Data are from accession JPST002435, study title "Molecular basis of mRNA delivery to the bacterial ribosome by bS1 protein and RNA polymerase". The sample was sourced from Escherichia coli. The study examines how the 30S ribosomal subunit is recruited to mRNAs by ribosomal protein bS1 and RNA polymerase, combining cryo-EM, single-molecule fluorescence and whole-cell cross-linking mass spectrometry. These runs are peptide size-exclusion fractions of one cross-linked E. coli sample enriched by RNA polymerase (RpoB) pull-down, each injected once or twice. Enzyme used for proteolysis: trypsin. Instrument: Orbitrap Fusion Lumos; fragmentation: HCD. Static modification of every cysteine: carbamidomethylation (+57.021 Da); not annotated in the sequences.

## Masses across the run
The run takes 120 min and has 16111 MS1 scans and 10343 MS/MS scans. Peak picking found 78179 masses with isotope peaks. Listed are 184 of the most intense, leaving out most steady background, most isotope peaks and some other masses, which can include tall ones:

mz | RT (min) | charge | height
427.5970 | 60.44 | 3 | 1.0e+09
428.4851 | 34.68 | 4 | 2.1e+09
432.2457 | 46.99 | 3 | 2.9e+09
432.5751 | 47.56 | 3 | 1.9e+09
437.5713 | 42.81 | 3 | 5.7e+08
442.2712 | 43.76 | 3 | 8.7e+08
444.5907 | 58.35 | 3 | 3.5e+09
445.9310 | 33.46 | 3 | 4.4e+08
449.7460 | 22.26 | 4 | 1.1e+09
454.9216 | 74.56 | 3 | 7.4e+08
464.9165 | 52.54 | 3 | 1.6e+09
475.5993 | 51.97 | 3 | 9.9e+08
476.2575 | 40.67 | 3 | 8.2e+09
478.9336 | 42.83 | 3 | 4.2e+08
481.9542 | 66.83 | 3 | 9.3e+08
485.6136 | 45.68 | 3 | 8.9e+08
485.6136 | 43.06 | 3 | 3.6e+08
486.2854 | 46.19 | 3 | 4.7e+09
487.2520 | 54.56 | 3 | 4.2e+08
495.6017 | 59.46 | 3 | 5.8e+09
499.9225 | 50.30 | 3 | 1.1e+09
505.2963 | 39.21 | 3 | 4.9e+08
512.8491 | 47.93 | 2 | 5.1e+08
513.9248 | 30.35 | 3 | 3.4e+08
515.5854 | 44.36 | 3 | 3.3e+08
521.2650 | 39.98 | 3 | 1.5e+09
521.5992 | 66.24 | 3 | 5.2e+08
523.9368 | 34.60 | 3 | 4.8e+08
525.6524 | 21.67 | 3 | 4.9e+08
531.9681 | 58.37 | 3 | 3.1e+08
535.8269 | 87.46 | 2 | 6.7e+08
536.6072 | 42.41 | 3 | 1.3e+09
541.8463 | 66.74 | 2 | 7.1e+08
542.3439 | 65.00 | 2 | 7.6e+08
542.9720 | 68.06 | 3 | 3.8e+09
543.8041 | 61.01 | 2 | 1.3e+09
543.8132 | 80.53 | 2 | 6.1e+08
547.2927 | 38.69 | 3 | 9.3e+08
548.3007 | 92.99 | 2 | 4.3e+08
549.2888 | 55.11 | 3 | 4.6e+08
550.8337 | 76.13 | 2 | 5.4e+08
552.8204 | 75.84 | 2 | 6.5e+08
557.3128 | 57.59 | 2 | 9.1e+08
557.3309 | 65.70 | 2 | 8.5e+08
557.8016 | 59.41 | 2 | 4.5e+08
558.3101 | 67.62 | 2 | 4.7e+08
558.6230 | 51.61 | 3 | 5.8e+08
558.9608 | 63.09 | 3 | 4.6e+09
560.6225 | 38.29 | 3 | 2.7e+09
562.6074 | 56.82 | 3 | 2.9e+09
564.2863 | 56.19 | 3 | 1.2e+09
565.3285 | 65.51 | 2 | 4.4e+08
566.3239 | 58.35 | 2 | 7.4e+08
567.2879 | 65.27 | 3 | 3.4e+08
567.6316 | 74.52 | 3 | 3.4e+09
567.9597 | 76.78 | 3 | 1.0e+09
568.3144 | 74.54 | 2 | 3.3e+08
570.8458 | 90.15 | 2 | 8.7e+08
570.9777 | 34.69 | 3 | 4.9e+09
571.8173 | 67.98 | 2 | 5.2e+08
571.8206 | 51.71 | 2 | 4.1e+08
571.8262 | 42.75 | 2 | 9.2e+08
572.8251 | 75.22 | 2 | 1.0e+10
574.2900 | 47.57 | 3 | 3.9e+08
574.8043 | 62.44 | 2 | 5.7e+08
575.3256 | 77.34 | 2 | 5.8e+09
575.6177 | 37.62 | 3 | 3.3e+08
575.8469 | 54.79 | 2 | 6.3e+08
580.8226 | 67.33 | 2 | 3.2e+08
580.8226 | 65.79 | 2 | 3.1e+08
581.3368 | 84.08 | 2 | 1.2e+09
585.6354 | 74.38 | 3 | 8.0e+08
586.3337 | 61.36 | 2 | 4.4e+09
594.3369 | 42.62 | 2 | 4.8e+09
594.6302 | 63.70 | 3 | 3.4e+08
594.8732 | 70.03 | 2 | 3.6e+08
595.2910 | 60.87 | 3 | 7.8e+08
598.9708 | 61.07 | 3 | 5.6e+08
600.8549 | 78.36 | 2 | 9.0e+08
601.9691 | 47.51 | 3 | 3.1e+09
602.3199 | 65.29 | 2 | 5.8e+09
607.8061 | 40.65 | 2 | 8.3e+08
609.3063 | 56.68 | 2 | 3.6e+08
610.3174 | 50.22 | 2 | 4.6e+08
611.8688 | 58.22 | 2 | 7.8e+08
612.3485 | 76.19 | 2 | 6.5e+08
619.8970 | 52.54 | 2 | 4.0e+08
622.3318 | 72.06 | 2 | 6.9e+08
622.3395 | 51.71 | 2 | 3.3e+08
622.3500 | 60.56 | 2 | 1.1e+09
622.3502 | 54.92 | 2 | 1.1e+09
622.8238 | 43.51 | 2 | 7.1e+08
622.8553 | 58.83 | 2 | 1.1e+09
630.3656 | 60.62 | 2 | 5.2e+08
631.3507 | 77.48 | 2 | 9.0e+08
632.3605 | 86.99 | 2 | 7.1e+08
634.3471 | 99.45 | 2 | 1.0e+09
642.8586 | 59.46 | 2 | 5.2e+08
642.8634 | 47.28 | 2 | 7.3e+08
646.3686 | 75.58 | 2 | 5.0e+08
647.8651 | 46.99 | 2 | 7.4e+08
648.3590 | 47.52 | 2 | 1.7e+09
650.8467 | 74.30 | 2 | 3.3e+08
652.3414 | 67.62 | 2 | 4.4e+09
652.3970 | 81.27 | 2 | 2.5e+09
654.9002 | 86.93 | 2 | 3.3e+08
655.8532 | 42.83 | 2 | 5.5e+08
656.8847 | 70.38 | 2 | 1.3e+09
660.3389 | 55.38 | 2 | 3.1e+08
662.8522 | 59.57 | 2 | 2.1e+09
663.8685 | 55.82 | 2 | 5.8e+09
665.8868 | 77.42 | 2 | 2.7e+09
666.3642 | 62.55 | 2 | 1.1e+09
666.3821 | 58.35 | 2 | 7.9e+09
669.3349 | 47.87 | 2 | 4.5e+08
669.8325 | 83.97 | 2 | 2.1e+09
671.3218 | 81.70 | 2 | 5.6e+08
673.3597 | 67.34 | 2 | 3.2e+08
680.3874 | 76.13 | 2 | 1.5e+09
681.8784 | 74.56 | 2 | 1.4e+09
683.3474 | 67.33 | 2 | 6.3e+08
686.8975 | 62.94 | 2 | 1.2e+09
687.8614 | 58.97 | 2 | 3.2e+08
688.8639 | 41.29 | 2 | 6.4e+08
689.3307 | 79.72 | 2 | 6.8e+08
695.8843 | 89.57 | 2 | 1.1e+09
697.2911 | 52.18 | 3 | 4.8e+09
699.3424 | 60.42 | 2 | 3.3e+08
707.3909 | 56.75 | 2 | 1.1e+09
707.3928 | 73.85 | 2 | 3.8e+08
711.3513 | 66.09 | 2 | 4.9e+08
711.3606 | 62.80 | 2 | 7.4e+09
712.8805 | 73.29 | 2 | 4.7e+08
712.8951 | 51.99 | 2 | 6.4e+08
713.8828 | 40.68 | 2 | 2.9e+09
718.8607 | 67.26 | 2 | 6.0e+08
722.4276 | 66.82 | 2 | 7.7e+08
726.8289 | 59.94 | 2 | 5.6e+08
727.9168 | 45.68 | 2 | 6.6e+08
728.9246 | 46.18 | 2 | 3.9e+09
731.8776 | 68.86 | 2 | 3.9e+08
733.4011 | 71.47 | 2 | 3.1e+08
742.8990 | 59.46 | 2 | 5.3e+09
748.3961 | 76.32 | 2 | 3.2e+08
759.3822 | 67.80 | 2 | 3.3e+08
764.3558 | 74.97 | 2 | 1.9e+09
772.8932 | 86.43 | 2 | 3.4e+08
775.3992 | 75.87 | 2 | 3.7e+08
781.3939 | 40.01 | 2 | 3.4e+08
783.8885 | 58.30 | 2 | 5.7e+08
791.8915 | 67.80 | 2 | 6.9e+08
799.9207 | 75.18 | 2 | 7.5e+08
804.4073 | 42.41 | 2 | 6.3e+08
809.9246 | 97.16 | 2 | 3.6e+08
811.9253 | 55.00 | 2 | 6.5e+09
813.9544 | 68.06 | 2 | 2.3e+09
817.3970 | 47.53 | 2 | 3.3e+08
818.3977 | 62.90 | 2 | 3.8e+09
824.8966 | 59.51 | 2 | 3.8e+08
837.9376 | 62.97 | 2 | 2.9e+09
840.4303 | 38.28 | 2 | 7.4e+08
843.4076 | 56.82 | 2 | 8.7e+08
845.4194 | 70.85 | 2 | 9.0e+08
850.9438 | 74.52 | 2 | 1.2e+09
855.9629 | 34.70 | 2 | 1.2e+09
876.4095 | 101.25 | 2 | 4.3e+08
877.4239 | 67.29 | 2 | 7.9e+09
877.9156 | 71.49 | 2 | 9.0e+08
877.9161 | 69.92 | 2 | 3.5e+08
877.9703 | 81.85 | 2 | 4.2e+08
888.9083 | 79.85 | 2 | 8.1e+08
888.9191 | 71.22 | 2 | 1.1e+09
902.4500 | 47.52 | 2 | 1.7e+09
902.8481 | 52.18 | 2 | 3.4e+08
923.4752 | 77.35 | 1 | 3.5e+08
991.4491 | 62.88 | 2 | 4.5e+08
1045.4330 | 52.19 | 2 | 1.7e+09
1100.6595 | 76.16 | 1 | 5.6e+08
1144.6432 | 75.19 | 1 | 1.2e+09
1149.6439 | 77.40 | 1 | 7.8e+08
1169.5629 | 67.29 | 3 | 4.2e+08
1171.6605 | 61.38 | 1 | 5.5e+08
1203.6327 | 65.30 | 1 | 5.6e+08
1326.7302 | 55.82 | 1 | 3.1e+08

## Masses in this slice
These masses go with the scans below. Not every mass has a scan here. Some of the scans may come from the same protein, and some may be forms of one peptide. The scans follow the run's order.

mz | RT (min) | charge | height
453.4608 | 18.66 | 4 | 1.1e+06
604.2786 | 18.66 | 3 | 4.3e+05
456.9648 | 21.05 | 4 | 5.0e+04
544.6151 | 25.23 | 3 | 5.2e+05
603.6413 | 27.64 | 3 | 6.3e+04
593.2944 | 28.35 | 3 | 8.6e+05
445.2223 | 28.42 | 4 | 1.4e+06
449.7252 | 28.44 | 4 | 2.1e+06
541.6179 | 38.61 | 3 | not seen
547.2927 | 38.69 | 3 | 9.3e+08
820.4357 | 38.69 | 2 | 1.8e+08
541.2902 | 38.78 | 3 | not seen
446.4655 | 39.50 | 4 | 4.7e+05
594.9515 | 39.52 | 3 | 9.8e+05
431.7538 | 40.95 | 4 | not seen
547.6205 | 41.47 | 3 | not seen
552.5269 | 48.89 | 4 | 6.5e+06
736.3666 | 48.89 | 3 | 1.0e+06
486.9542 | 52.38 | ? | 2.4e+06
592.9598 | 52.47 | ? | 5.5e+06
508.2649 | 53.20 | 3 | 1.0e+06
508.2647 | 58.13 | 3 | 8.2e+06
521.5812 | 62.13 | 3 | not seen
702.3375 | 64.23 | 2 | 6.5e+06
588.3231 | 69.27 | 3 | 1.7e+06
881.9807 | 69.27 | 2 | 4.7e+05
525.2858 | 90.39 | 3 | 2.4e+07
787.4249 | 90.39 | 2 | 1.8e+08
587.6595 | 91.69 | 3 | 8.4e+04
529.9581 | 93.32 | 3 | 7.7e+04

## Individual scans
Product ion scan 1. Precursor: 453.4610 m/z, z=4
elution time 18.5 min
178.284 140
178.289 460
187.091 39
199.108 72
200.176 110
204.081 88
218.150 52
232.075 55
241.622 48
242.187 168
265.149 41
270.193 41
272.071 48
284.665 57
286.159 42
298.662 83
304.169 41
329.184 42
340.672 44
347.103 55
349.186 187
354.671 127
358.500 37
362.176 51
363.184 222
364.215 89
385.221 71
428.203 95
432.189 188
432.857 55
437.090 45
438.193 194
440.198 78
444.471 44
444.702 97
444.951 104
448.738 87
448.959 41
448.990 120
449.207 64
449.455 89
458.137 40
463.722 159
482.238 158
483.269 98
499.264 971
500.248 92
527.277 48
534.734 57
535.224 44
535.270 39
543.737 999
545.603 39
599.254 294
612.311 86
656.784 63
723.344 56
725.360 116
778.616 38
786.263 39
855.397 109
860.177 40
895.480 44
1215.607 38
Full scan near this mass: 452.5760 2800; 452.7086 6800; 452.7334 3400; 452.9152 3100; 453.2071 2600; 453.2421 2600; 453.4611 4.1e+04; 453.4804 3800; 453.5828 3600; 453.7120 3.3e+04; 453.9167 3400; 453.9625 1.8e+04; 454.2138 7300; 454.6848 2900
Sequence: LRDNPECADQEHQAK
Match confidence: very strong
From: Phosphoribosylformylglycinamidine synthase (purL, Q8XA46)
Identified fragments: int(CA-CO) at 204.081 | y2 at 218.150 | int(CA) at 232.075 | b4-NH3^2+ at 241.622 | b2 at 270.193 | b5^2+ at 298.662 | y3-NH3 at 329.184 | int(CAD) at 347.103 | b6-NH3^2+ at 354.671 | y6-NH3^2+ at 362.176 | b6^2+ at 363.184 | b3 at 385.221 | y7^2+ at 428.203 | y11^3+ at 438.193 | parent-H2O^4+ at 448.959 | parent-NH3^4+ at 449.207 | parent-NH3^4+ isotope at 449.455 | y8^2+ at 463.722 | b4-NH3 at 482.238 | y4 at 483.269 | b4 at 499.264 | y9-H2O^2+ at 534.734 | y9-NH3^2+ at 535.224 | y9^2+ at 543.737 | y10-H2O^2+ at 599.254 | y5 at 612.311 | y11^2+ at 656.784 | y6-NH3 at 723.344 | b6 at 725.360 | y7 at 855.397

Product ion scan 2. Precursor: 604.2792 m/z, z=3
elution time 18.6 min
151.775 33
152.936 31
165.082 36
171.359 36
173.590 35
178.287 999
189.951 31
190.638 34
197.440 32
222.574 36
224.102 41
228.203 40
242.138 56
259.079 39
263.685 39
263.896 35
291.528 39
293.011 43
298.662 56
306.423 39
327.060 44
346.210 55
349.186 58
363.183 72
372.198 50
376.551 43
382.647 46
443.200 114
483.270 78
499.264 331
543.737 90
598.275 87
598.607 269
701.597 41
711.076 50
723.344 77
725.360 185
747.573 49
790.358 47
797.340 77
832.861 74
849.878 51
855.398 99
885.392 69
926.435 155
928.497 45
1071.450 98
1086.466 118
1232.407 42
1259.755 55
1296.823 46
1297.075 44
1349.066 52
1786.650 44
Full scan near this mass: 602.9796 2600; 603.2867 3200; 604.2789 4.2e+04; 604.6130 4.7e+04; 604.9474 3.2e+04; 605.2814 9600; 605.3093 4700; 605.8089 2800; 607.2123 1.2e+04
Same neutral mass as scan 1, at another charge and at about the same time. The peaks in common include that scan's b4, b5^2+, b6, b6^2+, y4, y7 and y9^2+.
Sequence: LRDNPECADQEHQAK
Match confidence: very strong
From: Phosphoribosylformylglycinamidine synthase (purL, Q8XA46)
Identified fragments: y4^2+ at 242.138 | b5^2+ at 298.662 | y3 at 346.210 | b6^2+ at 363.183 | b7^2+ at 443.200 | y4 at 483.270 | b4 at 499.264 | y9^2+ at 543.737 | parent-H2O^3+ at 598.275 | parent-NH3^3+ at 598.607 | y6-NH3 at 723.344 | b6 at 725.360 | b13^2+ at 797.340 | b14^2+ at 832.861 | y7 at 855.398 | b7 at 885.392 | y8 at 926.435 | b9 at 1071.450 | y9 at 1086.466

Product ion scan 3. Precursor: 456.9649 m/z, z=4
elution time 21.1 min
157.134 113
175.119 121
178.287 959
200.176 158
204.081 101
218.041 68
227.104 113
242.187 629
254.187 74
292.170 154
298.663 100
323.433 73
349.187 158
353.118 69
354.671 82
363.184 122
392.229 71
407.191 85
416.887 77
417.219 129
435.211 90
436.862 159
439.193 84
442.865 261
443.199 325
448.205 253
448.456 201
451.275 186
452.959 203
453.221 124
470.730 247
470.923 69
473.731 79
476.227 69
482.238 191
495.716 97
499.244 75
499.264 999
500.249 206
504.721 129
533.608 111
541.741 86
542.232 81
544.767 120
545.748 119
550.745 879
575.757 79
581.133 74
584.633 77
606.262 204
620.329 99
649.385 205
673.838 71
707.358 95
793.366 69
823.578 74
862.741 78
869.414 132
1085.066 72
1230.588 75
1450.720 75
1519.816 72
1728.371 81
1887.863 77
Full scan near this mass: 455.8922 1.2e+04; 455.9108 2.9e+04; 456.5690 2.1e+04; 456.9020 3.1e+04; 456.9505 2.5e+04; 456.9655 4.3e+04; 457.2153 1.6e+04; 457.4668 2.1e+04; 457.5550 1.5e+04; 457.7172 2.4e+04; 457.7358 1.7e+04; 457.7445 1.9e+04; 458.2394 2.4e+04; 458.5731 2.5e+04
Sequence: no confident match

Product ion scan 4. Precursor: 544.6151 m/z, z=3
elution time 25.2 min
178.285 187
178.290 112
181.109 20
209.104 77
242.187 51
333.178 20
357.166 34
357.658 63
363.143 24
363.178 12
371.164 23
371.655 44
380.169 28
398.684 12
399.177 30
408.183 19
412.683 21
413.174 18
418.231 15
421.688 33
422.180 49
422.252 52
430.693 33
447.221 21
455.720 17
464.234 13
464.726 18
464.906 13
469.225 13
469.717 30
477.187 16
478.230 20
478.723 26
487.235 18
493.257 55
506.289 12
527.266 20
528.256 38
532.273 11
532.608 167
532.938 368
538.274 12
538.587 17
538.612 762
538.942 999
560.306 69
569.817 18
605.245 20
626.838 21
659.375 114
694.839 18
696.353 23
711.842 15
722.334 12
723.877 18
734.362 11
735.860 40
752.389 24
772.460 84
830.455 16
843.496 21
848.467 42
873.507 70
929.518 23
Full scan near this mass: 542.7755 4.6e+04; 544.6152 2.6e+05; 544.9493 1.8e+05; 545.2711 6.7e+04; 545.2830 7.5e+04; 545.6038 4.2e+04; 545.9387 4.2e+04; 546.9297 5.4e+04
Sequence: QGGHNAGHTLVINGEK
Match confidence: very strong
From: Adenylosuccinate synthetase (purA, P0A7D6)
Identified fragments: y3 at 333.178 | b4-NH3 at 363.143 | b8-H2O^2+ at 371.164 | b8-NH3^2+ at 371.655 | b4 at 380.169 | b9-H2O^2+ at 421.688 | b9-NH3^2+ at 422.180 | b9^2+ at 430.693 | y4 at 447.221 | b5-NH3 at 477.187 | b10-H2O^2+ at 478.230 | b10-NH3^2+ at 478.723 | b10^2+ at 487.235 | b11-NH3^2+ at 528.256 | parent-H2O^3+ at 538.612 | parent-NH3^3+ at 538.942 | y5 at 560.306 | y11^2+ at 569.817 | b7-NH3 at 605.245 | y12^2+ at 626.838 | y6 at 659.375 | y14^2+ at 723.877 | b15-H2O^2+ at 734.362 | y15^2+ at 752.389 | y7 at 772.460 | y8 at 873.507

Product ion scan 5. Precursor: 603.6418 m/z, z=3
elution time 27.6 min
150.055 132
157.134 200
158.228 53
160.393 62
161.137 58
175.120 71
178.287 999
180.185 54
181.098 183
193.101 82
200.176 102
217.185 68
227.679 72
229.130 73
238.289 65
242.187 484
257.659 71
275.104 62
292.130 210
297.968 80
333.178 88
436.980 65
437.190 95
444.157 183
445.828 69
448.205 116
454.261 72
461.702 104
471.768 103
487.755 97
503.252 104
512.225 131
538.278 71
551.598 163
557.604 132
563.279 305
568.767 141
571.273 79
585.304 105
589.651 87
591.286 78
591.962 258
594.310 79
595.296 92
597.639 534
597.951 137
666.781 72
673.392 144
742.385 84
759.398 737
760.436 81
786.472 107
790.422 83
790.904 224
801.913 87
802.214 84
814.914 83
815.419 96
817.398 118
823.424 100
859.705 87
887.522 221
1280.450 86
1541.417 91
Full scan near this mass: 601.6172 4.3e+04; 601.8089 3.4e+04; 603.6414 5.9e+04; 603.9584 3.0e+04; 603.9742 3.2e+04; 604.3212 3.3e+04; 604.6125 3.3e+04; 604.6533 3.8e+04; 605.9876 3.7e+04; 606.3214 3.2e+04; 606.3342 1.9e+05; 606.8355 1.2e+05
Sequence: unknown

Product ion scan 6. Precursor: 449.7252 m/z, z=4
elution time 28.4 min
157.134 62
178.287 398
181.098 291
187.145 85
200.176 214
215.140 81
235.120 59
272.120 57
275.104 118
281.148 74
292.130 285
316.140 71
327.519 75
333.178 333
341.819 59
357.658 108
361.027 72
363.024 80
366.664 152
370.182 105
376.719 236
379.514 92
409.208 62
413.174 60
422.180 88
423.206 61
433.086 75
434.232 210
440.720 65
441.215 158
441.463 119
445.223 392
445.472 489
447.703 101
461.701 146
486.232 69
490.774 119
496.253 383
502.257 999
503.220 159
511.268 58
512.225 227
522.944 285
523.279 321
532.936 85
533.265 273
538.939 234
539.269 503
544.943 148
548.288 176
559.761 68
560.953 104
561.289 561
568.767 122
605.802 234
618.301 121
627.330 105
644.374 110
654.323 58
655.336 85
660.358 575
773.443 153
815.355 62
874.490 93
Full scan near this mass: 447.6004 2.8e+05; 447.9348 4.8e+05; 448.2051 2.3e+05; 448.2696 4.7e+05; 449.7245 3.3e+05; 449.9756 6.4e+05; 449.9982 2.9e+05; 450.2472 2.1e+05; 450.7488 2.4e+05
Sequence: YQGGHNAGHTLVIN(+0.98)GEK
Match confidence: very strong
From: Adenylosuccinate synthetase (purA, P0A7D6)
Identified fragments: int(TL-CO) at 187.145 | int(TL) at 215.140 | b5^2+ at 272.120 | b2-NH3 at 275.104 | y5^2+ at 281.148 | b2 at 292.130 | y3 at 333.178 | b10^3+ at 341.819 | b11^3+ at 379.514 | parent-H2O^4+ at 445.223 | parent-NH3^4+ at 445.472 | b9^2+ at 461.701 | y15^3+ at 502.257 | b10-H2O^2+ at 503.220 | b10^2+ at 512.225 | y16^3+ at 544.943 | b11-H2O^2+ at 559.761 | y5 at 561.289 | b11^2+ at 568.767 | b12^2+ at 618.301 | y12^2+ at 627.330 | y6 at 660.358 | y7 at 773.443 | y8 at 874.490

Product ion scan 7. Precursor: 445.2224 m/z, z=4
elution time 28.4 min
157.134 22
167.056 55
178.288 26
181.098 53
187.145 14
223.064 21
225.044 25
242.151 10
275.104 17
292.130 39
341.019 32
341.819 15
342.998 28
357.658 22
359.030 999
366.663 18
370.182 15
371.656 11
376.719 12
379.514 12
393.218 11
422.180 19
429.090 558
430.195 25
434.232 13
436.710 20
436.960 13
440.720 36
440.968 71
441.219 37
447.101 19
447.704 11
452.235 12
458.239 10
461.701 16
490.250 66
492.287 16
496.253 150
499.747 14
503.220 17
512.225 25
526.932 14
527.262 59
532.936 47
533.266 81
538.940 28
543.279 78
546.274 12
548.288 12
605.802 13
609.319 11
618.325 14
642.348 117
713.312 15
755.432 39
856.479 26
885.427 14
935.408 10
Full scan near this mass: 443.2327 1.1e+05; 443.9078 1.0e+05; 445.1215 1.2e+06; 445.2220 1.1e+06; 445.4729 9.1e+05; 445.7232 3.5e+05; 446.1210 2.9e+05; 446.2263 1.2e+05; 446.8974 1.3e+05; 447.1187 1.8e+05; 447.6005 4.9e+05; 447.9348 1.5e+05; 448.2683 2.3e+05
Relative to scan 6, the neutral mass is about 18.01 Da lighter. Recurring here: that scan's b2, b9^2+, b10^2+, b10^3+ and b11^3+. Shifted by that mass, divided by the ion's charge: scan 6's y5 to 543.279, y6 to 642.348, y7 to 755.432, y8 to 856.479, y12^2+ to 618.325.
Sequence: YQGGHNAGHTLVIN(-17.03)GEK
Match confidence: moderate
From: Adenylosuccinate synthetase (purA, P0A7D6), if the peptide is right
Identified fragments: b2-NH3 at 275.104 | b2 at 292.130 | b10^3+ at 341.819 | b11^3+ at 379.514 | y4 at 430.195 | parent-H2O^4+ at 440.720 | parent-NH3^4+ at 440.968 | parent-NH3^4+ isotope at 441.219 | y13^3+ at 458.239 | b9^2+ at 461.701 | y15^3+ at 496.253 | b10-H2O^2+ at 503.220 | b10^2+ at 512.225 | y16^3+ at 538.940 | y5 at 543.279 | y12-H2O^2+ at 609.319 | y12^2+ at 618.325 | y6 at 642.348 | y7 at 755.432 | y8 at 856.479

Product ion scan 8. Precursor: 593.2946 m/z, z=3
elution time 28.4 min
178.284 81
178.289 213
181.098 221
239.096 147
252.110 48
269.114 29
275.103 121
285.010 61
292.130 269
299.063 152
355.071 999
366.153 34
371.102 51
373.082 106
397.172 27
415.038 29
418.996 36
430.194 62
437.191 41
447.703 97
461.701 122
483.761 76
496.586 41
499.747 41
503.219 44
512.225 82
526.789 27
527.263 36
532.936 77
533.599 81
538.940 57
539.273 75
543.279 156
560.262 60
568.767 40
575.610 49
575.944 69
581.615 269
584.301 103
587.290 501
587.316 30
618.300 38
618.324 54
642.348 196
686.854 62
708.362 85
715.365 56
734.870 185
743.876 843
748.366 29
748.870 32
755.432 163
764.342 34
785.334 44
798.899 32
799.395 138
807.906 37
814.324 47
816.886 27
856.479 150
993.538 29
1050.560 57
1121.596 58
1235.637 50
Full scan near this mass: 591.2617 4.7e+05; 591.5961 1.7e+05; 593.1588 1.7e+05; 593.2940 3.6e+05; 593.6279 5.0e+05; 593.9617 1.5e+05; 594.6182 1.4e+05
Relative to scan 6, this peptide measures about 18.01 Da lighter. The peaks in common include that scan's b2, b9^2+, b10^2+, b11^2+ and b12^2+. Moved by the same mass, divided by the ion's charge: that scan's y5 to 543.279, y6 to 642.348, y7 to 755.432, y8 to 856.479, y12^2+ to 618.324.
Sequence: YQGGHNAGHTLVIN(-17.03)GEK
Match confidence: moderate
From: Adenylosuccinate synthetase (purA, P0A7D6), if the peptide is right
Identified fragments: int(HN) at 252.110 | b2-NH3 at 275.103 | b2 at 292.130 | int(GGHN) at 366.153 | int(IN(-17.03)GE) at 397.172 | y4 at 430.194 | b9^2+ at 461.701 | b10-H2O^2+ at 503.219 | b10^2+ at 512.225 | y16^3+ at 538.940 | y16^3+ isotope at 539.273 | y5 at 543.279 | b11^2+ at 568.767 | parent-H2O^3+ at 587.290 | b12^2+ at 618.300 | y12^2+ at 618.324 | y6 at 642.348 | y13^2+ at 686.854 | y14^2+ at 715.365 | y15-H2O^2+ at 734.870 | y15^2+ at 743.876 | y7 at 755.432 | b8 at 785.334 | y16-H2O^2+ at 798.899 | y16-NH3^2+ at 799.395 | y16^2+ at 807.906 | y8 at 856.479 | y9 at 993.538 | y10 at 1050.560 | y11 at 1121.596 | y12 at 1235.637

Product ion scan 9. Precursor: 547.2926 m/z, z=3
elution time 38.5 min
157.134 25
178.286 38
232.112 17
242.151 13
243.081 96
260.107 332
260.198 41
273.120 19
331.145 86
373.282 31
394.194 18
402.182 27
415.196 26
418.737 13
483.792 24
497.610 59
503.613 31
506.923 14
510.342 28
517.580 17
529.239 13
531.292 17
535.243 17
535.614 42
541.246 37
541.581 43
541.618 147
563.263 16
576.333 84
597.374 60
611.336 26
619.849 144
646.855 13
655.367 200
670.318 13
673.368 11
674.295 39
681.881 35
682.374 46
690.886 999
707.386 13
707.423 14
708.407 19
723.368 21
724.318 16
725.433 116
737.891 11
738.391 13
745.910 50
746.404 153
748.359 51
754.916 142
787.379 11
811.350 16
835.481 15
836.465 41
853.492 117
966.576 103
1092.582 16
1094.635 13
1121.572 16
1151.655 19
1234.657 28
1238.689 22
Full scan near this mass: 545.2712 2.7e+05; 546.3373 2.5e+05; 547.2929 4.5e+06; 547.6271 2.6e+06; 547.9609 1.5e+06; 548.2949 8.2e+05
Sequence: MQAASGQLQQSHLLK
Match confidence: very strong
From: Large ribosomal subunit protein uL29 (rpmC, P0A7M8)
Identified fragments: a2 at 232.112 | int(QL) at 242.151 | b2-NH3 at 243.081 | b2 at 260.107 | y2 at 260.198 | int(SGQ) at 273.120 | b3 at 331.145 | y3 at 373.282 | b4 at 402.182 | y7-NH3^2+ at 418.737 | y8^2+ at 483.792 | y14^3+ at 503.613 | y4 at 510.342 | parent-NH3^3+ at 541.618 | y10^2+ at 576.333 | y5 at 597.374 | y11-NH3^2+ at 611.336 | y11^2+ at 619.849 | y12-NH3^2+ at 646.855 | y12^2+ at 655.367 | b7 at 674.295 | y13-H2O^2+ at 681.881 | y13-NH3^2+ at 682.374 | y13^2+ at 690.886 | y6-H2O at 707.423 | y6-NH3 at 708.407 | y6 at 725.433 | y14-H2O^2+ at 745.910 | y14-NH3^2+ at 746.404 | y14^2+ at 754.916 | b8 at 787.379 | y7-H2O at 835.481 | y7-NH3 at 836.465 | y7 at 853.492 | y8 at 966.576 | y9 at 1094.635 | y10 at 1151.655 | y11 at 1238.689

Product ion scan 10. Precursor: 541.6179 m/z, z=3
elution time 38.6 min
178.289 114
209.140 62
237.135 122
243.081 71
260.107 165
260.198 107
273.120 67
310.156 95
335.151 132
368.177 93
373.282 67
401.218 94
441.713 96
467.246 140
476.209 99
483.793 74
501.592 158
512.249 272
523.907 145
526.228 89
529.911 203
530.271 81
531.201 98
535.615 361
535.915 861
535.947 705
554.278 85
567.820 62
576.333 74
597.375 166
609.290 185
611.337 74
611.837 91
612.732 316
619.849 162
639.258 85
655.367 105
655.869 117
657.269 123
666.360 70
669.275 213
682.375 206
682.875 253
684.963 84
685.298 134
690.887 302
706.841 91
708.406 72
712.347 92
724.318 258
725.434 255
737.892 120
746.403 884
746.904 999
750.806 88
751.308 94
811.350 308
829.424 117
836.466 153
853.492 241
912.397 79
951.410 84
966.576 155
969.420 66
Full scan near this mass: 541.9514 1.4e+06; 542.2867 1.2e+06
Sequence: MQ(-17.03)AASGQLQQSHLLK
Match confidence: very weak
Lower-ranked matches: MQAASGQ(-17.03)LQQSHLLK (very weak)
From: Large ribosomal subunit protein uL29 (rpmC, P0A7M8), if the peptide is right
Identified fragments for the first candidate: b2 at 243.081 | y2 at 260.198 | int(SGQ) at 273.120 | y3 at 373.282 | y8^2+ at 483.793 | parent-H2O^3+ at 535.615 | parent-NH3^3+ at 535.947 | y10-NH3^2+ at 567.820 | y10^2+ at 576.333 | y5 at 597.375 | y11-NH3^2+ at 611.337 | y11-NH3^2+ isotope at 611.837 | y11^2+ at 619.849 | b7-H2O at 639.258 | y12^2+ at 655.367 | y12^2+ isotope at 655.869 | b7 at 657.269 | y13-NH3^2+ at 682.375 | y13-NH3^2+ isotope at 682.875 | y13^2+ at 690.887 | y6-NH3 at 708.406 | y6 at 725.434 | y14-NH3^2+ at 737.892 | y14^2+ at 746.403 | y14^2+ isotope at 746.904 | y7-NH3 at 836.466 | y7 at 853.492 | y8 at 966.576

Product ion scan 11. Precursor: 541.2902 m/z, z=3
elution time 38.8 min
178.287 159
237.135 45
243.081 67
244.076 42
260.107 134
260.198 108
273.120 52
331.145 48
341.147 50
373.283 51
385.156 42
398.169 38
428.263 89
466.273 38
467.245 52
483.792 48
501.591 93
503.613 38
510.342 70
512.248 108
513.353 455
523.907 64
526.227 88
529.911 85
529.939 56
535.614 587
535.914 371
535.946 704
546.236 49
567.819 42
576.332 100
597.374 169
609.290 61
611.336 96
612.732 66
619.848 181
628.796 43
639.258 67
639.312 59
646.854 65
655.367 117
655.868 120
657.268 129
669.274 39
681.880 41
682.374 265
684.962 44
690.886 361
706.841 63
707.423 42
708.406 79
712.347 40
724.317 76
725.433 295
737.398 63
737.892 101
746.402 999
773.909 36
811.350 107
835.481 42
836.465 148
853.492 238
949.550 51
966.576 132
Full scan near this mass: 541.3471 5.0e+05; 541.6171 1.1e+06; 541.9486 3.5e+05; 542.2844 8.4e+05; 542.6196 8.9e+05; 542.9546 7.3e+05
Sequence: MQAAS(-18.01)GQLQQSHLLK
Match confidence: weak
From: Large ribosomal subunit protein uL29 (rpmC, P0A7M8), if the peptide is right
Identified fragments: b2-NH3 at 243.081 | b2 at 260.107 | y2 at 260.198 | b3 at 331.145 | y3 at 373.283 | b4-NH3 at 385.156 | y8^2+ at 483.792 | y4 at 510.342 | parent-NH3^3+ at 535.614 | parent-NH3^3+ isotope at 535.946 | y10-NH3^2+ at 567.819 | y10^2+ at 576.332 | y5 at 597.374 | b7-NH3 at 639.258 | y13^2+ at 681.880 | y6-H2O at 707.423 | y6-NH3 at 708.406 | y6 at 725.433 | y14-NH3^2+ at 737.398 | y7-H2O at 835.481 | y7-NH3 at 836.465 | y7 at 853.492 | y8-NH3 at 949.550 | y8 at 966.576

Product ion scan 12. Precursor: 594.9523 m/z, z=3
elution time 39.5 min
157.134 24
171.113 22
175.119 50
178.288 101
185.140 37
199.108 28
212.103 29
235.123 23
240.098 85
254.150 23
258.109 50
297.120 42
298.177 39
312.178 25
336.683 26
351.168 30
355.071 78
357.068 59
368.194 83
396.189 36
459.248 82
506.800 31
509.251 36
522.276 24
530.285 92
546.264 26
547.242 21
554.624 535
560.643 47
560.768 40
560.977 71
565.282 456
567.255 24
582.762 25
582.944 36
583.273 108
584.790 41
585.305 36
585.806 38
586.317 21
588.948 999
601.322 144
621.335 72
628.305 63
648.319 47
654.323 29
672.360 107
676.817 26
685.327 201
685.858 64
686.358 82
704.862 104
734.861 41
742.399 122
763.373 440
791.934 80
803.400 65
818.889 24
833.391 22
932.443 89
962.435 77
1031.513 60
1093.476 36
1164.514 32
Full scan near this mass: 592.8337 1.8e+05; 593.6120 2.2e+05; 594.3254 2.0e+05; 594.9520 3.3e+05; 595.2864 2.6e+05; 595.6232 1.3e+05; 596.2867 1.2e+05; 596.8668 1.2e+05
Sequence: EQGVNSHVEMAAAFHR
Match confidence: very strong
From: Phosphoribosylformylglycinamidine synthase (purL, Q8XA46)
Identified fragments: y1 at 175.119 | b2-H2O at 240.098 | b2 at 258.109 | b3-H2O at 297.120 | y2 at 312.178 | y6^2+ at 336.683 | b4-H2O at 396.189 | y3 at 459.248 | y14^3+ at 509.251 | y4 at 530.285 | b10-H2O^2+ at 547.242 | b11-H2O^2+ at 582.762 | y10^2+ at 584.790 | parent-H2O^3+ at 588.948 | y5 at 601.322 | y11^2+ at 628.305 | y6 at 672.360 | y12-NH3^2+ at 676.817 | y12^2+ at 685.327 | y13^2+ at 734.861 | y14^2+ at 763.373 | y7 at 803.400 | y15-NH3^2+ at 818.889 | b8-H2O at 833.391 | y8 at 932.443 | b9-H2O at 962.435 | y9 at 1031.513 | b10-H2O at 1093.476 | b11-H2O at 1164.514

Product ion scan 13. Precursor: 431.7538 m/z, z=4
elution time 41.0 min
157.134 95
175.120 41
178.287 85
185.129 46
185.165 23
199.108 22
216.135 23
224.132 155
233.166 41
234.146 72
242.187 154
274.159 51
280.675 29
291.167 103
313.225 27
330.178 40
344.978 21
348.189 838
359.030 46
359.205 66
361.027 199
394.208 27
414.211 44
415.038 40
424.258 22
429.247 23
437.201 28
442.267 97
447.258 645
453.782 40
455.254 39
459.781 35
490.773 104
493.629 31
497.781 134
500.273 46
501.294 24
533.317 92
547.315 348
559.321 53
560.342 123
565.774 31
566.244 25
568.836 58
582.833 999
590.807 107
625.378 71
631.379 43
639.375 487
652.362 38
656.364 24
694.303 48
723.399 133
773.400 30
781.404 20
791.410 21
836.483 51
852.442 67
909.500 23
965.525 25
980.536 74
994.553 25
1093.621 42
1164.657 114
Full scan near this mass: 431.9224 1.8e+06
Sequence: ALKEPARPMVAIVGGSK
Match confidence: very strong
From: Phosphoglycerate kinase (pgk, Q8XD03)
Identified fragments: a2 at 157.134 | b2 at 185.129 | y2-H2O at 216.135 | y5^2+ at 224.132 | y2 at 234.146 | int(LK) at 242.187 | y6^2+ at 280.675 | y3 at 291.167 | b3 at 313.225 | y4-H2O at 330.178 | y4 at 348.189 | b4-H2O at 424.258 | y5-H2O at 429.247 | b4 at 442.267 | y5 at 447.258 | b9^2+ at 497.781 | b10^2+ at 547.315 | y6 at 560.342 | b11^2+ at 582.833 | y7 at 631.379 | b12^2+ at 639.375 | int(PARPMV) at 652.362 | b9 at 994.553 | b10 at 1093.621 | b11 at 1164.657

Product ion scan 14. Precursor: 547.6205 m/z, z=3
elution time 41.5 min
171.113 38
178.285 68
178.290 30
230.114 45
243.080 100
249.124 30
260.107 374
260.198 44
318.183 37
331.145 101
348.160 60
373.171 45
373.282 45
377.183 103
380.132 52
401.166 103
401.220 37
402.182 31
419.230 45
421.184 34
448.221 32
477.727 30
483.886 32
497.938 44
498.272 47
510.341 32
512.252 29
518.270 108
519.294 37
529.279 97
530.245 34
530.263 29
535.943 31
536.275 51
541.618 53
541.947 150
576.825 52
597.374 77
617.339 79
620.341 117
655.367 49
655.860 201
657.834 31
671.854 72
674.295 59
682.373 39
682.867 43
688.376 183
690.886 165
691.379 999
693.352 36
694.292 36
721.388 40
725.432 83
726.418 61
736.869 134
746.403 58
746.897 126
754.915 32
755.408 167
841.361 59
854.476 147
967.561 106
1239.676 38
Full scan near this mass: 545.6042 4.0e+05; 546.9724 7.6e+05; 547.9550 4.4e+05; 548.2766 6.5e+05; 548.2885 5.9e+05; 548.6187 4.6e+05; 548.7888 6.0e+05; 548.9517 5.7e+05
Against scan 9, this peptide measures about 0.98 Da heavier. Recurring here: that scan's b3, b4, b7, y2, y3, y4, y5 and y6. Shifted by that mass, divided by the ion's charge: scan 9's y7 to 854.476, y8 to 967.561, y10^2+ to 576.825, y11 to 1239.676, y11^2+ to 620.341.
Sequence: MQAASGQLQ(+0.98)QSHLLK
Match confidence: weak
Lower-ranked matches: MQAASGQLQQ(+0.98)SHLLK (weak)
From: Large ribosomal subunit protein uL29 (rpmC, P0A7M8)
Identified fragments for the first candidate: int(AAS) at 230.114 | b2-NH3 at 243.080 | b2 at 260.107 | y2 at 260.198 | b3 at 331.145 | y3 at 373.282 | b4 at 402.182 | y7-NH3^2+ at 419.230 | y4 at 510.341 | parent-H2O^3+ at 541.618 | parent-NH3^3+ at 541.947 | y10^2+ at 576.825 | y5 at 597.374 | y11^2+ at 620.341 | y12^2+ at 655.860 | b7 at 674.295 | y13-H2O^2+ at 682.373 | y13-NH3^2+ at 682.867 | y13^2+ at 691.379 | y6 at 725.432 | y14-H2O^2+ at 746.403 | y14-NH3^2+ at 746.897 | y14^2+ at 755.408 | y7 at 854.476 | y8 at 967.561 | y11 at 1239.676

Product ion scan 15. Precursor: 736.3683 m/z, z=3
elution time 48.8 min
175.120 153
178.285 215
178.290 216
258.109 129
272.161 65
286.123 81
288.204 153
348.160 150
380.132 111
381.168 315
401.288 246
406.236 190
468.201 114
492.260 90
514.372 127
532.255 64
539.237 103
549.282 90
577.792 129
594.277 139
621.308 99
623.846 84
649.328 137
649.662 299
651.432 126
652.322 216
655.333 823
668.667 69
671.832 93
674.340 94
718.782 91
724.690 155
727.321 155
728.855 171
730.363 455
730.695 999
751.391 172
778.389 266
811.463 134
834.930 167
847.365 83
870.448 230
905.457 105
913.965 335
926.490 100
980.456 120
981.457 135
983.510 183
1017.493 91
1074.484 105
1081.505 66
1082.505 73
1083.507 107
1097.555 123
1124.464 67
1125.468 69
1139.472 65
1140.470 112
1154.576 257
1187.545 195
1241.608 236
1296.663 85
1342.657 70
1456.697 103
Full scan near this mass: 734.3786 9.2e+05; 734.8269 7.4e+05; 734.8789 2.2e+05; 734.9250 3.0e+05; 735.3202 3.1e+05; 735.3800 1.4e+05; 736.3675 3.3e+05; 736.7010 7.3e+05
Sequence: WGHSAIVNTSGNGDCHIILR
Match confidence: very strong
From: Phospho-2-dehydro-3-deoxyheptonate aldolase, Phe-sensitive (aroG, P0AB92)
Identified fragments: y1 at 175.120 | int(SAI) at 272.161 | y2 at 288.204 | b3 at 381.168 | y3 at 401.288 | y6^2+ at 406.236 | b4 at 468.201 | y8^2+ at 492.260 | y4 at 514.372 | b5 at 539.237 | y9^2+ at 549.282 | y10^2+ at 577.792 | y11^2+ at 621.308 | y5 at 651.432 | b6 at 652.322 | y18^3+ at 655.333 | y12^2+ at 671.832 | y19^3+ at 674.340 | y13^2+ at 728.855 | parent-H2O^3+ at 730.363 | parent-NH3^3+ at 730.695 | b7 at 751.391 | y14^2+ at 778.389 | y6 at 811.463 | y15^2+ at 834.930 | b16^2+ at 847.365 | y16^2+ at 870.448 | y17-NH3^2+ at 905.457 | y17^2+ at 913.965 | y7 at 926.490 | y8 at 983.510 | y9 at 1097.555 | y10 at 1154.576 | y11 at 1241.608 | y12 at 1342.657 | y13 at 1456.697

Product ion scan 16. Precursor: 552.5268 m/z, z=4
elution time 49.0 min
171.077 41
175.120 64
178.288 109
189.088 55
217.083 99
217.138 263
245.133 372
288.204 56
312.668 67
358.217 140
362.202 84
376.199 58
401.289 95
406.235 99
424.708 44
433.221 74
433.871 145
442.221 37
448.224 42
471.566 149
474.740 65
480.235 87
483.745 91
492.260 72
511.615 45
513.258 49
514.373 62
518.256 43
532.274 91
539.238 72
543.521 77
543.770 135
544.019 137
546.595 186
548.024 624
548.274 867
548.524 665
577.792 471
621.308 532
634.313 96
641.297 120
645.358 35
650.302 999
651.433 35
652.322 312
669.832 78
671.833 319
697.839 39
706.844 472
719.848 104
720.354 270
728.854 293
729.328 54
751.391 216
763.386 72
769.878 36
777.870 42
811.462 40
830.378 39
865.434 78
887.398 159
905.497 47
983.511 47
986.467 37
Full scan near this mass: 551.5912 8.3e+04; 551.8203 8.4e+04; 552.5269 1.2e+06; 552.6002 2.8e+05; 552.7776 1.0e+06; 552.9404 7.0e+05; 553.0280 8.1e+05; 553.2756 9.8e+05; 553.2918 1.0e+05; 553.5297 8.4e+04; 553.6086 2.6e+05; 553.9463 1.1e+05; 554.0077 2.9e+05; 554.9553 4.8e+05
The same neutral mass as scan 15, at another charge and at about the same time. The peaks in common include that scan's y6, y6^2+, y8, y8^2+, y10^2+, y11^2+, y12^2+ and y13^2+.
Sequence: WGHSAIVNTSGNGDCHIILR
Match confidence: very strong
From: Phospho-2-dehydro-3-deoxyheptonate aldolase, Phe-sensitive (aroG, P0AB92)
Identified fragments: int(TS-H2O) at 171.077 | y1 at 175.120 | int(TS) at 189.088 | y2 at 288.204 | b7^2+ at 376.199 | y3 at 401.289 | y6^2+ at 406.235 | b8-NH3^2+ at 424.708 | b8^2+ at 433.221 | y12^3+ at 448.224 | b9-H2O^2+ at 474.740 | b9^2+ at 483.745 | y8^2+ at 492.260 | y4 at 514.373 | b10-H2O^2+ at 518.256 | b5 at 539.238 | parent-H2O^4+ at 548.024 | parent-NH3^4+ at 548.274 | parent-NH3^4+ isotope at 548.524 | y10^2+ at 577.792 | y11^2+ at 621.308 | b6-H2O at 634.313 | y5 at 651.433 | b6 at 652.322 | y12^2+ at 671.833 | y13-H2O^2+ at 719.848 | y13^2+ at 728.854 | b7 at 751.391 | y14-NH3^2+ at 769.878 | y6 at 811.462 | b8 at 865.434 | y8 at 983.511
Another precursor seems to contribute: MLLPDTVGTGGDSHTR (3+, m/z 552.94): b2 at 245.133 | b3 at 358.217 | y7 at 729.328 | y8 at 830.378 | y9 at 887.398 | y10 at 986.467

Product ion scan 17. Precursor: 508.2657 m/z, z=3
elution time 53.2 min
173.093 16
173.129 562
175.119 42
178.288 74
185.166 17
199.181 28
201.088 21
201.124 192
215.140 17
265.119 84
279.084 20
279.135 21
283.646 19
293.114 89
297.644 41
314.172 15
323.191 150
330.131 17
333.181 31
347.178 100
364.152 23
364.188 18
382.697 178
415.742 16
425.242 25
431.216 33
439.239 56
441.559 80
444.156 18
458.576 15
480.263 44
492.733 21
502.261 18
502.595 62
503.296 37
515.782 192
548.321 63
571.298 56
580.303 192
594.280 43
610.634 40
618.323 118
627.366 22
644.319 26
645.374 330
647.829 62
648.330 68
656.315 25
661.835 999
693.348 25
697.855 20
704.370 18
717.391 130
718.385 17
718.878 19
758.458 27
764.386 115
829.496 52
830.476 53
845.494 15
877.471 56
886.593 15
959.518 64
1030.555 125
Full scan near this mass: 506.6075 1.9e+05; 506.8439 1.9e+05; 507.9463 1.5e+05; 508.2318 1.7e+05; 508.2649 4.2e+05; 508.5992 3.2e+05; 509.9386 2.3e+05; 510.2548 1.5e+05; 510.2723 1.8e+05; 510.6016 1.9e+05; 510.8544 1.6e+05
Sequence: not identified

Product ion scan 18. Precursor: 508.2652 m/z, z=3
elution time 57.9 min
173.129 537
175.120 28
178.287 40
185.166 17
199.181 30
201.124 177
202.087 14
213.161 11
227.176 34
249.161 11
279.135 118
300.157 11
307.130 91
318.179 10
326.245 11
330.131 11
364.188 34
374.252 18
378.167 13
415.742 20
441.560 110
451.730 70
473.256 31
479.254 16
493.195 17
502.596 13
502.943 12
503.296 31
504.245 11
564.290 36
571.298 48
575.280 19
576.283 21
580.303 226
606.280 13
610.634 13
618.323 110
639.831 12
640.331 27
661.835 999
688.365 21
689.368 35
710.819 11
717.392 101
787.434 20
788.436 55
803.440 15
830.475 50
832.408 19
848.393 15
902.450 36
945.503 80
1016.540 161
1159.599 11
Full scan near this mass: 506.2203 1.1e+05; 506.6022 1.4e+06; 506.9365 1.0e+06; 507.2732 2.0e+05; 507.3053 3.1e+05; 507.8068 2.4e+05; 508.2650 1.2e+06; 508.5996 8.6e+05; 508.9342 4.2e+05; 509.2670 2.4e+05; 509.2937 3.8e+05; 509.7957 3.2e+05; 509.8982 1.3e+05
Sequence: SLYE(+14.02)ADLVDEAKR
Match confidence: strong
From: Phosphoglycerate kinase (pgk, Q8XD03)
Identified fragments: a2 at 173.129 | y1 at 175.120 | int(LV-CO) at 185.166 | b2 at 201.124 | int(LV) at 213.161 | int(YE(+14.02)-CO) at 279.135 | int(ADL) at 300.157 | int(YE(+14.02)) at 307.130 | int(E(+14.02)AD) at 330.131 | b3 at 364.188 | y3 at 374.252 | int(YE(+14.02)A) at 378.167 | y7^2+ at 415.742 | y11^3+ at 441.560 | y8^2+ at 473.256 | y12^3+ at 479.254 | int(YE(+14.02)AD) at 493.195 | y4 at 503.296 | y10-H2O^2+ at 571.298 | y10^2+ at 580.303 | y5 at 618.323 | y11^2+ at 661.835 | y6 at 717.392 | y7 at 830.475 | y8 at 945.503 | y9 at 1016.540 | y10 at 1159.599

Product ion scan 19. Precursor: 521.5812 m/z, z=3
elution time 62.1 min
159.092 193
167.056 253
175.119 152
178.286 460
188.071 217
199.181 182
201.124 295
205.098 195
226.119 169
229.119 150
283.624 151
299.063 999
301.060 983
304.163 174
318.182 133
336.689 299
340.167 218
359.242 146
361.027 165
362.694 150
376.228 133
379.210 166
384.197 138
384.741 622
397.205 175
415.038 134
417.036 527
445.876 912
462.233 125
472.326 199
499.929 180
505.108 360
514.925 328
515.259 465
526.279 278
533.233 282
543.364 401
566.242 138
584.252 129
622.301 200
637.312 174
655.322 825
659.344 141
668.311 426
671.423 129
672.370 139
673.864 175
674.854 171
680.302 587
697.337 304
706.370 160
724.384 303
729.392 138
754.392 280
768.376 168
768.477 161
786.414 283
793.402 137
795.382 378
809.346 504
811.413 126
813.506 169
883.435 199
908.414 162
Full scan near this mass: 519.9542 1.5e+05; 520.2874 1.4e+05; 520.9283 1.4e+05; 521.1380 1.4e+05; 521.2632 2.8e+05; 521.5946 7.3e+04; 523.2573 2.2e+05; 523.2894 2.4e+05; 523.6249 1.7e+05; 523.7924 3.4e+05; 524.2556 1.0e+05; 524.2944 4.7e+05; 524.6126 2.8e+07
Sequence: HGALFEVEFNDER
Match confidence: very strong
From: S-adenosylmethionine:tRNA ribosyltransferase-isomerase (queA, P0A7G0)
Identified fragments: y1 at 175.119 | y2 at 304.163 | b4 at 379.210 | b5 at 526.279 | y4 at 533.233 | y9-NH3^2+ at 584.252 | b6-H2O at 637.312 | b6 at 655.322 | y5 at 680.302 | b7 at 754.392 | y6 at 809.346 | b8 at 883.435 | y7 at 908.414
Another precursor seems to contribute: VFTEVTVGGPLSNNK (3+, m/z 521.28): y4 at 462.233 | y6 at 672.370 | y7 at 729.392 | y8 at 786.414

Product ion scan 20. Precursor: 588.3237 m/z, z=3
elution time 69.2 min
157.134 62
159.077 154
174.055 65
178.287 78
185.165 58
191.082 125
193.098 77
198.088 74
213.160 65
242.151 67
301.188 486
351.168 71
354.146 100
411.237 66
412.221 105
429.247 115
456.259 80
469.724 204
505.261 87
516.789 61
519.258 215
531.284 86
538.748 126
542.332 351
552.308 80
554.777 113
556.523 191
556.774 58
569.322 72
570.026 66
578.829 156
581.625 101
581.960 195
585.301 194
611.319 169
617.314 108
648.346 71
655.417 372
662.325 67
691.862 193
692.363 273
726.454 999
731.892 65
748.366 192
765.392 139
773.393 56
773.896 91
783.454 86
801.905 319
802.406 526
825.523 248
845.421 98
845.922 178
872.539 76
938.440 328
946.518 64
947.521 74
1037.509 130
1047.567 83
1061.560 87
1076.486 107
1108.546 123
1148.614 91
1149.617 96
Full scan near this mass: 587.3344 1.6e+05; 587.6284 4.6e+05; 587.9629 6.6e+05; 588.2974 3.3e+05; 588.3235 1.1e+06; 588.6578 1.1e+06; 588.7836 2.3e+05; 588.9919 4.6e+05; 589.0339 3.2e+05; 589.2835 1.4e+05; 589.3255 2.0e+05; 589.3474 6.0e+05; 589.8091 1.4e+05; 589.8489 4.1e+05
Sequence: GKGNVEYW(+3.99)VALIQPGK
Match confidence: strong
From: Large ribosomal subunit protein uL16 (rplP, P0ADY9)
Identified fragments: int(IQ) at 242.151 | y3 at 301.188 | int(YW(+3.99)) at 354.146 | y4-H2O at 411.237 | y4-NH3 at 412.221 | y4 at 429.247 | b5 at 456.259 | b8^2+ at 469.724 | b9^2+ at 519.258 | y5 at 542.332 | b10^2+ at 554.777 | b6 at 585.301 | b11^2+ at 611.319 | y6 at 655.417 | y7 at 726.454 | b13^2+ at 731.892 | b7 at 748.366 | y8 at 825.523 | b8 at 938.440 | b9 at 1037.509 | b10 at 1108.546

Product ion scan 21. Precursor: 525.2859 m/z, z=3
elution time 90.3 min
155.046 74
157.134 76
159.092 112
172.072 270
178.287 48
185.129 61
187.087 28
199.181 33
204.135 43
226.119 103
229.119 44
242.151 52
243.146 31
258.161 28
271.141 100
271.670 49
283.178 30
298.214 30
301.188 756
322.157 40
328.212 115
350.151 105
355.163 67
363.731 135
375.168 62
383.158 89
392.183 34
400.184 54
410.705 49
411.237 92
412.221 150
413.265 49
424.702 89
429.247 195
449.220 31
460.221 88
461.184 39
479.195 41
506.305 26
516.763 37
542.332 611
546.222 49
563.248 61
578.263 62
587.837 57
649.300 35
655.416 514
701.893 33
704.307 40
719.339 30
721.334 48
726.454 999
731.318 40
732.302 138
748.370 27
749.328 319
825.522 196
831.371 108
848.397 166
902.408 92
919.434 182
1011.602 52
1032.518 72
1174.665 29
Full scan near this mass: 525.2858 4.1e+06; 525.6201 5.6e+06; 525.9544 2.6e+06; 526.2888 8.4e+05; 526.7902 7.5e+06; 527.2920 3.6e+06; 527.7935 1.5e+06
Compared with scan 20, the neutral mass is about 189.11 Da lighter. The peaks in common include that scan's y3, y4, y5, y6, y7 and y8. Shifted by that mass: scan 20's b8 to 749.328 (b6 here), b9 to 848.397 (b7 here), b10 to 919.434 (b8 here).
Sequence: GNVEYWVALIQPGK
Match confidence: very strong
From: Large ribosomal subunit protein uL16 (rplP, P0ADY9)
Identified fragments: b2-NH3 at 155.046 | int(AL-CO) at 157.134 | Imm-W at 159.092 | b2 at 172.072 | int(AL) at 185.129 | y2 at 204.135 | int(QP) at 226.119 | int(VE) at 229.119 | int(IQ) at 242.151 | a3 at 243.146 | b3 at 271.141 | y5^2+ at 271.670 | y3-H2O at 283.178 | int(ALI) at 298.214 | y3 at 301.188 | int(YW-CO) at 322.157 | y6^2+ at 328.212 | int(YW) at 350.151 | y7^2+ at 363.731 | b4-NH3 at 383.158 | int(VEY) at 392.183 | b4 at 400.184 | y4-H2O at 411.237 | y4-NH3 at 412.221 | y8^2+ at 413.265 | y4 at 429.247 | int(YWV) at 449.220 | int(EYW-H2O) at 461.184 | int(EYW) at 479.195 | y9^2+ at 506.305 | y5 at 542.332 | b5-NH3 at 546.222 | b5 at 563.248 | int(VEYW) at 578.263 | y10^2+ at 587.837 | y6 at 655.416 | y12^2+ at 701.893 | a6 at 721.334 | y7 at 726.454 | b6-H2O at 731.318 | b6-NH3 at 732.302 | b6 at 749.328 | y8 at 825.522 | b7-NH3 at 831.371 | b7 at 848.397 | b8-NH3 at 902.408 | b8 at 919.434 | y9 at 1011.602 | b9 at 1032.518 | y10 at 1174.665

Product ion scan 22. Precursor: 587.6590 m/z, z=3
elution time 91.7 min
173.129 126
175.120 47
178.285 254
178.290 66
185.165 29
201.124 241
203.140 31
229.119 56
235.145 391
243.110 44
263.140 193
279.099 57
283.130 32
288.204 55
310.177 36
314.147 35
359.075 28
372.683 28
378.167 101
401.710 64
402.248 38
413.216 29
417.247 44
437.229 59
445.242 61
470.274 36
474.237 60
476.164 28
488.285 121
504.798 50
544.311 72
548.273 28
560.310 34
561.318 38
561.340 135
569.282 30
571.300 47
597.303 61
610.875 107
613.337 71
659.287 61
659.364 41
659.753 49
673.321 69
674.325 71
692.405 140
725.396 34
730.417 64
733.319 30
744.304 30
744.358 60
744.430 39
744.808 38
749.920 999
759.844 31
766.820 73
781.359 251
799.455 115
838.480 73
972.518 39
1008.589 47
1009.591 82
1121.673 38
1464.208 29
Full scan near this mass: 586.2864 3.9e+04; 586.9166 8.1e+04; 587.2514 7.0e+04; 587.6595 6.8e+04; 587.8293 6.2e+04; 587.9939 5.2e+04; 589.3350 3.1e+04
Sequence: YVDYVLGILKAYSTR
Match confidence: very strong
From: Adenylosuccinate synthetase (purA, P0A7D6)
Identified fragments: y1 at 175.120 | a2 at 235.145 | b2 at 263.140 | int(DY) at 279.099 | b3 at 378.167 | y9^2+ at 504.798 | y10^2+ at 561.340 | y5 at 597.303 | y11^2+ at 610.875 | y12^2+ at 692.405 | y6 at 725.396 | y13^2+ at 749.920 | y14^2+ at 799.455 | y7 at 838.480 | y9 at 1008.589 | y10 at 1121.673

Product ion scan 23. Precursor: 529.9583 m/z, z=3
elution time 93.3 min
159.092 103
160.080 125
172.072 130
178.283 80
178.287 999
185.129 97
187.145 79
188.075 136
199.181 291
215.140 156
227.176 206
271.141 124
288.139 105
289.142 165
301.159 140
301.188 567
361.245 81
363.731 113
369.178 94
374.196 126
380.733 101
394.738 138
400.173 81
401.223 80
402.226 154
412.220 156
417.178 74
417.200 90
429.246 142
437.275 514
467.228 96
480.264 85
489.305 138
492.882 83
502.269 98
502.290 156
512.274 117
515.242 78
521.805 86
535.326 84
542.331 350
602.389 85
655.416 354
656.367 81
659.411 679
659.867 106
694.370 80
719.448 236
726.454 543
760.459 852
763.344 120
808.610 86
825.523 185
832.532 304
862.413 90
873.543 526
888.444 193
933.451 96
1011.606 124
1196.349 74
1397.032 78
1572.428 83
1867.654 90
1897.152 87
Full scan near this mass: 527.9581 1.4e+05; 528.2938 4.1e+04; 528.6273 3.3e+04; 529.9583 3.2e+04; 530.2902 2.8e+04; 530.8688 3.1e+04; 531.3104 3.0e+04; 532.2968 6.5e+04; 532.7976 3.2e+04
Relative to scan 21, this peptide measures about 14.02 Da heavier. Recurring here: scan 21's y3, y4, y5, y6, y7, y7^2+, y8 and y9. Shifted by that mass: scan 21's b6 to 763.344, b7 to 862.413, b8 to 933.451.
Sequence: GNVE(+14.02)YWVALIQPGK
Match confidence: strong
From: Large ribosomal subunit protein uL16 (rplP, P0ADY9)
Identified fragments: Imm-W at 159.092 | b2 at 172.072 | b3 at 271.141 | y3 at 301.188 | y7^2+ at 363.731 | y4-NH3 at 412.220 | y4 at 429.246 | y5 at 542.331 | y6 at 655.416 | y7 at 726.454 | b6 at 763.344 | y8 at 825.523 | b7 at 862.413 | b8 at 933.451 | y9 at 1011.606

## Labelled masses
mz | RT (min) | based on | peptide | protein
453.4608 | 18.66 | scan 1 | LRDNPECADQEHQAK | purL
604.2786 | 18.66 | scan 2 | LRDNPECADQEHQAK | purL
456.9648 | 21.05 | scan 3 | unknown | -
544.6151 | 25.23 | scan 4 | QGGHNAGHTLVINGEK | purA
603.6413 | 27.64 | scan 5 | unknown | -
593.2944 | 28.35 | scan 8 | YQGGHNAGHTLVIN(-17.03)GEK (uncertain) | purA, if the peptide is right
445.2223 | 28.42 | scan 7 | YQGGHNAGHTLVIN(-17.03)GEK (uncertain) | purA, if the peptide is right
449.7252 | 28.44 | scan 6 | YQGGHNAGHTLVIN(+0.98)GEK | purA
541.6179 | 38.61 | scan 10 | MQ(-17.03)AASGQLQQSHLLK (only a guess) | rpmC, if the peptide is right
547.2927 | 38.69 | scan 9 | MQAASGQLQQSHLLK | rpmC
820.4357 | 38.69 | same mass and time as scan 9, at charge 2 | MQAASGQLQQSHLLK | rpmC
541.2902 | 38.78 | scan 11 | MQAAS(-18.01)GQLQQSHLLK (only a guess) | rpmC, if the peptide is right
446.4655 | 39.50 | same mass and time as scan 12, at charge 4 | EQGVNSHVEMAAAFHR | purL
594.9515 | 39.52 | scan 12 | EQGVNSHVEMAAAFHR | purL
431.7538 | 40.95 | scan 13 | ALKEPARPMVAIVGGSK | pgk
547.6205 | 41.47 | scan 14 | MQAASGQLQ(+0.98)QSHLLK (site uncertain) | rpmC
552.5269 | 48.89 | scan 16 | WGHSAIVNTSGNGDCHIILR | aroG
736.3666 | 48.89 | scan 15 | WGHSAIVNTSGNGDCHIILR | aroG
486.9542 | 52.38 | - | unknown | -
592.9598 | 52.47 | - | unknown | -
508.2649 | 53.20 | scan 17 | unknown | -
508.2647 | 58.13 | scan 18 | SLYE(+14.02)ADLVDEAKR | pgk
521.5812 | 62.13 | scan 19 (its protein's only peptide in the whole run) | HGALFEVEFNDER | queA (rests on one peptide)
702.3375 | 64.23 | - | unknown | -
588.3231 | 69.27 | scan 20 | GKGNVEYW(+3.99)VALIQPGK | rplP
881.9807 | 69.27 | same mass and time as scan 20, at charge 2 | GKGNVEYW(+3.99)VALIQPGK | rplP
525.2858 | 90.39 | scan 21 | GNVEYWVALIQPGK | rplP
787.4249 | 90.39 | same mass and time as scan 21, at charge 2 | GNVEYWVALIQPGK | rplP
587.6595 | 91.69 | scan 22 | YVDYVLGILKAYSTR | purA
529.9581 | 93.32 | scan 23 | GNVE(+14.02)YWVALIQPGK | rplP

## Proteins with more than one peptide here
- Scans 1, 2 and 12: 2 peptides of Phosphoribosylformylglycinamidine synthase (purL, Q8XA46). These scans cover residues 995-1009 and 1047-1062 of its 1295 residues.
- Scans 4, 6 and 22: 3 peptides of Adenylosuccinate synthetase (purA, P0A7D6). These scans cover residues 34-50 and 259-273 of its 432 residues. Scans 7 and 8 may belong here too.
- Scans 13 and 18: 2 peptides of Phosphoglycerate kinase (pgk, Q8XD03). These scans cover residues 177-193 and 232-244 of its 387 residues.
- Scans 20, 21 and 23: 2 peptides of Large ribosomal subunit protein uL16 (rplP, P0ADY9). These scans cover residues 85-100 of its 136 residues.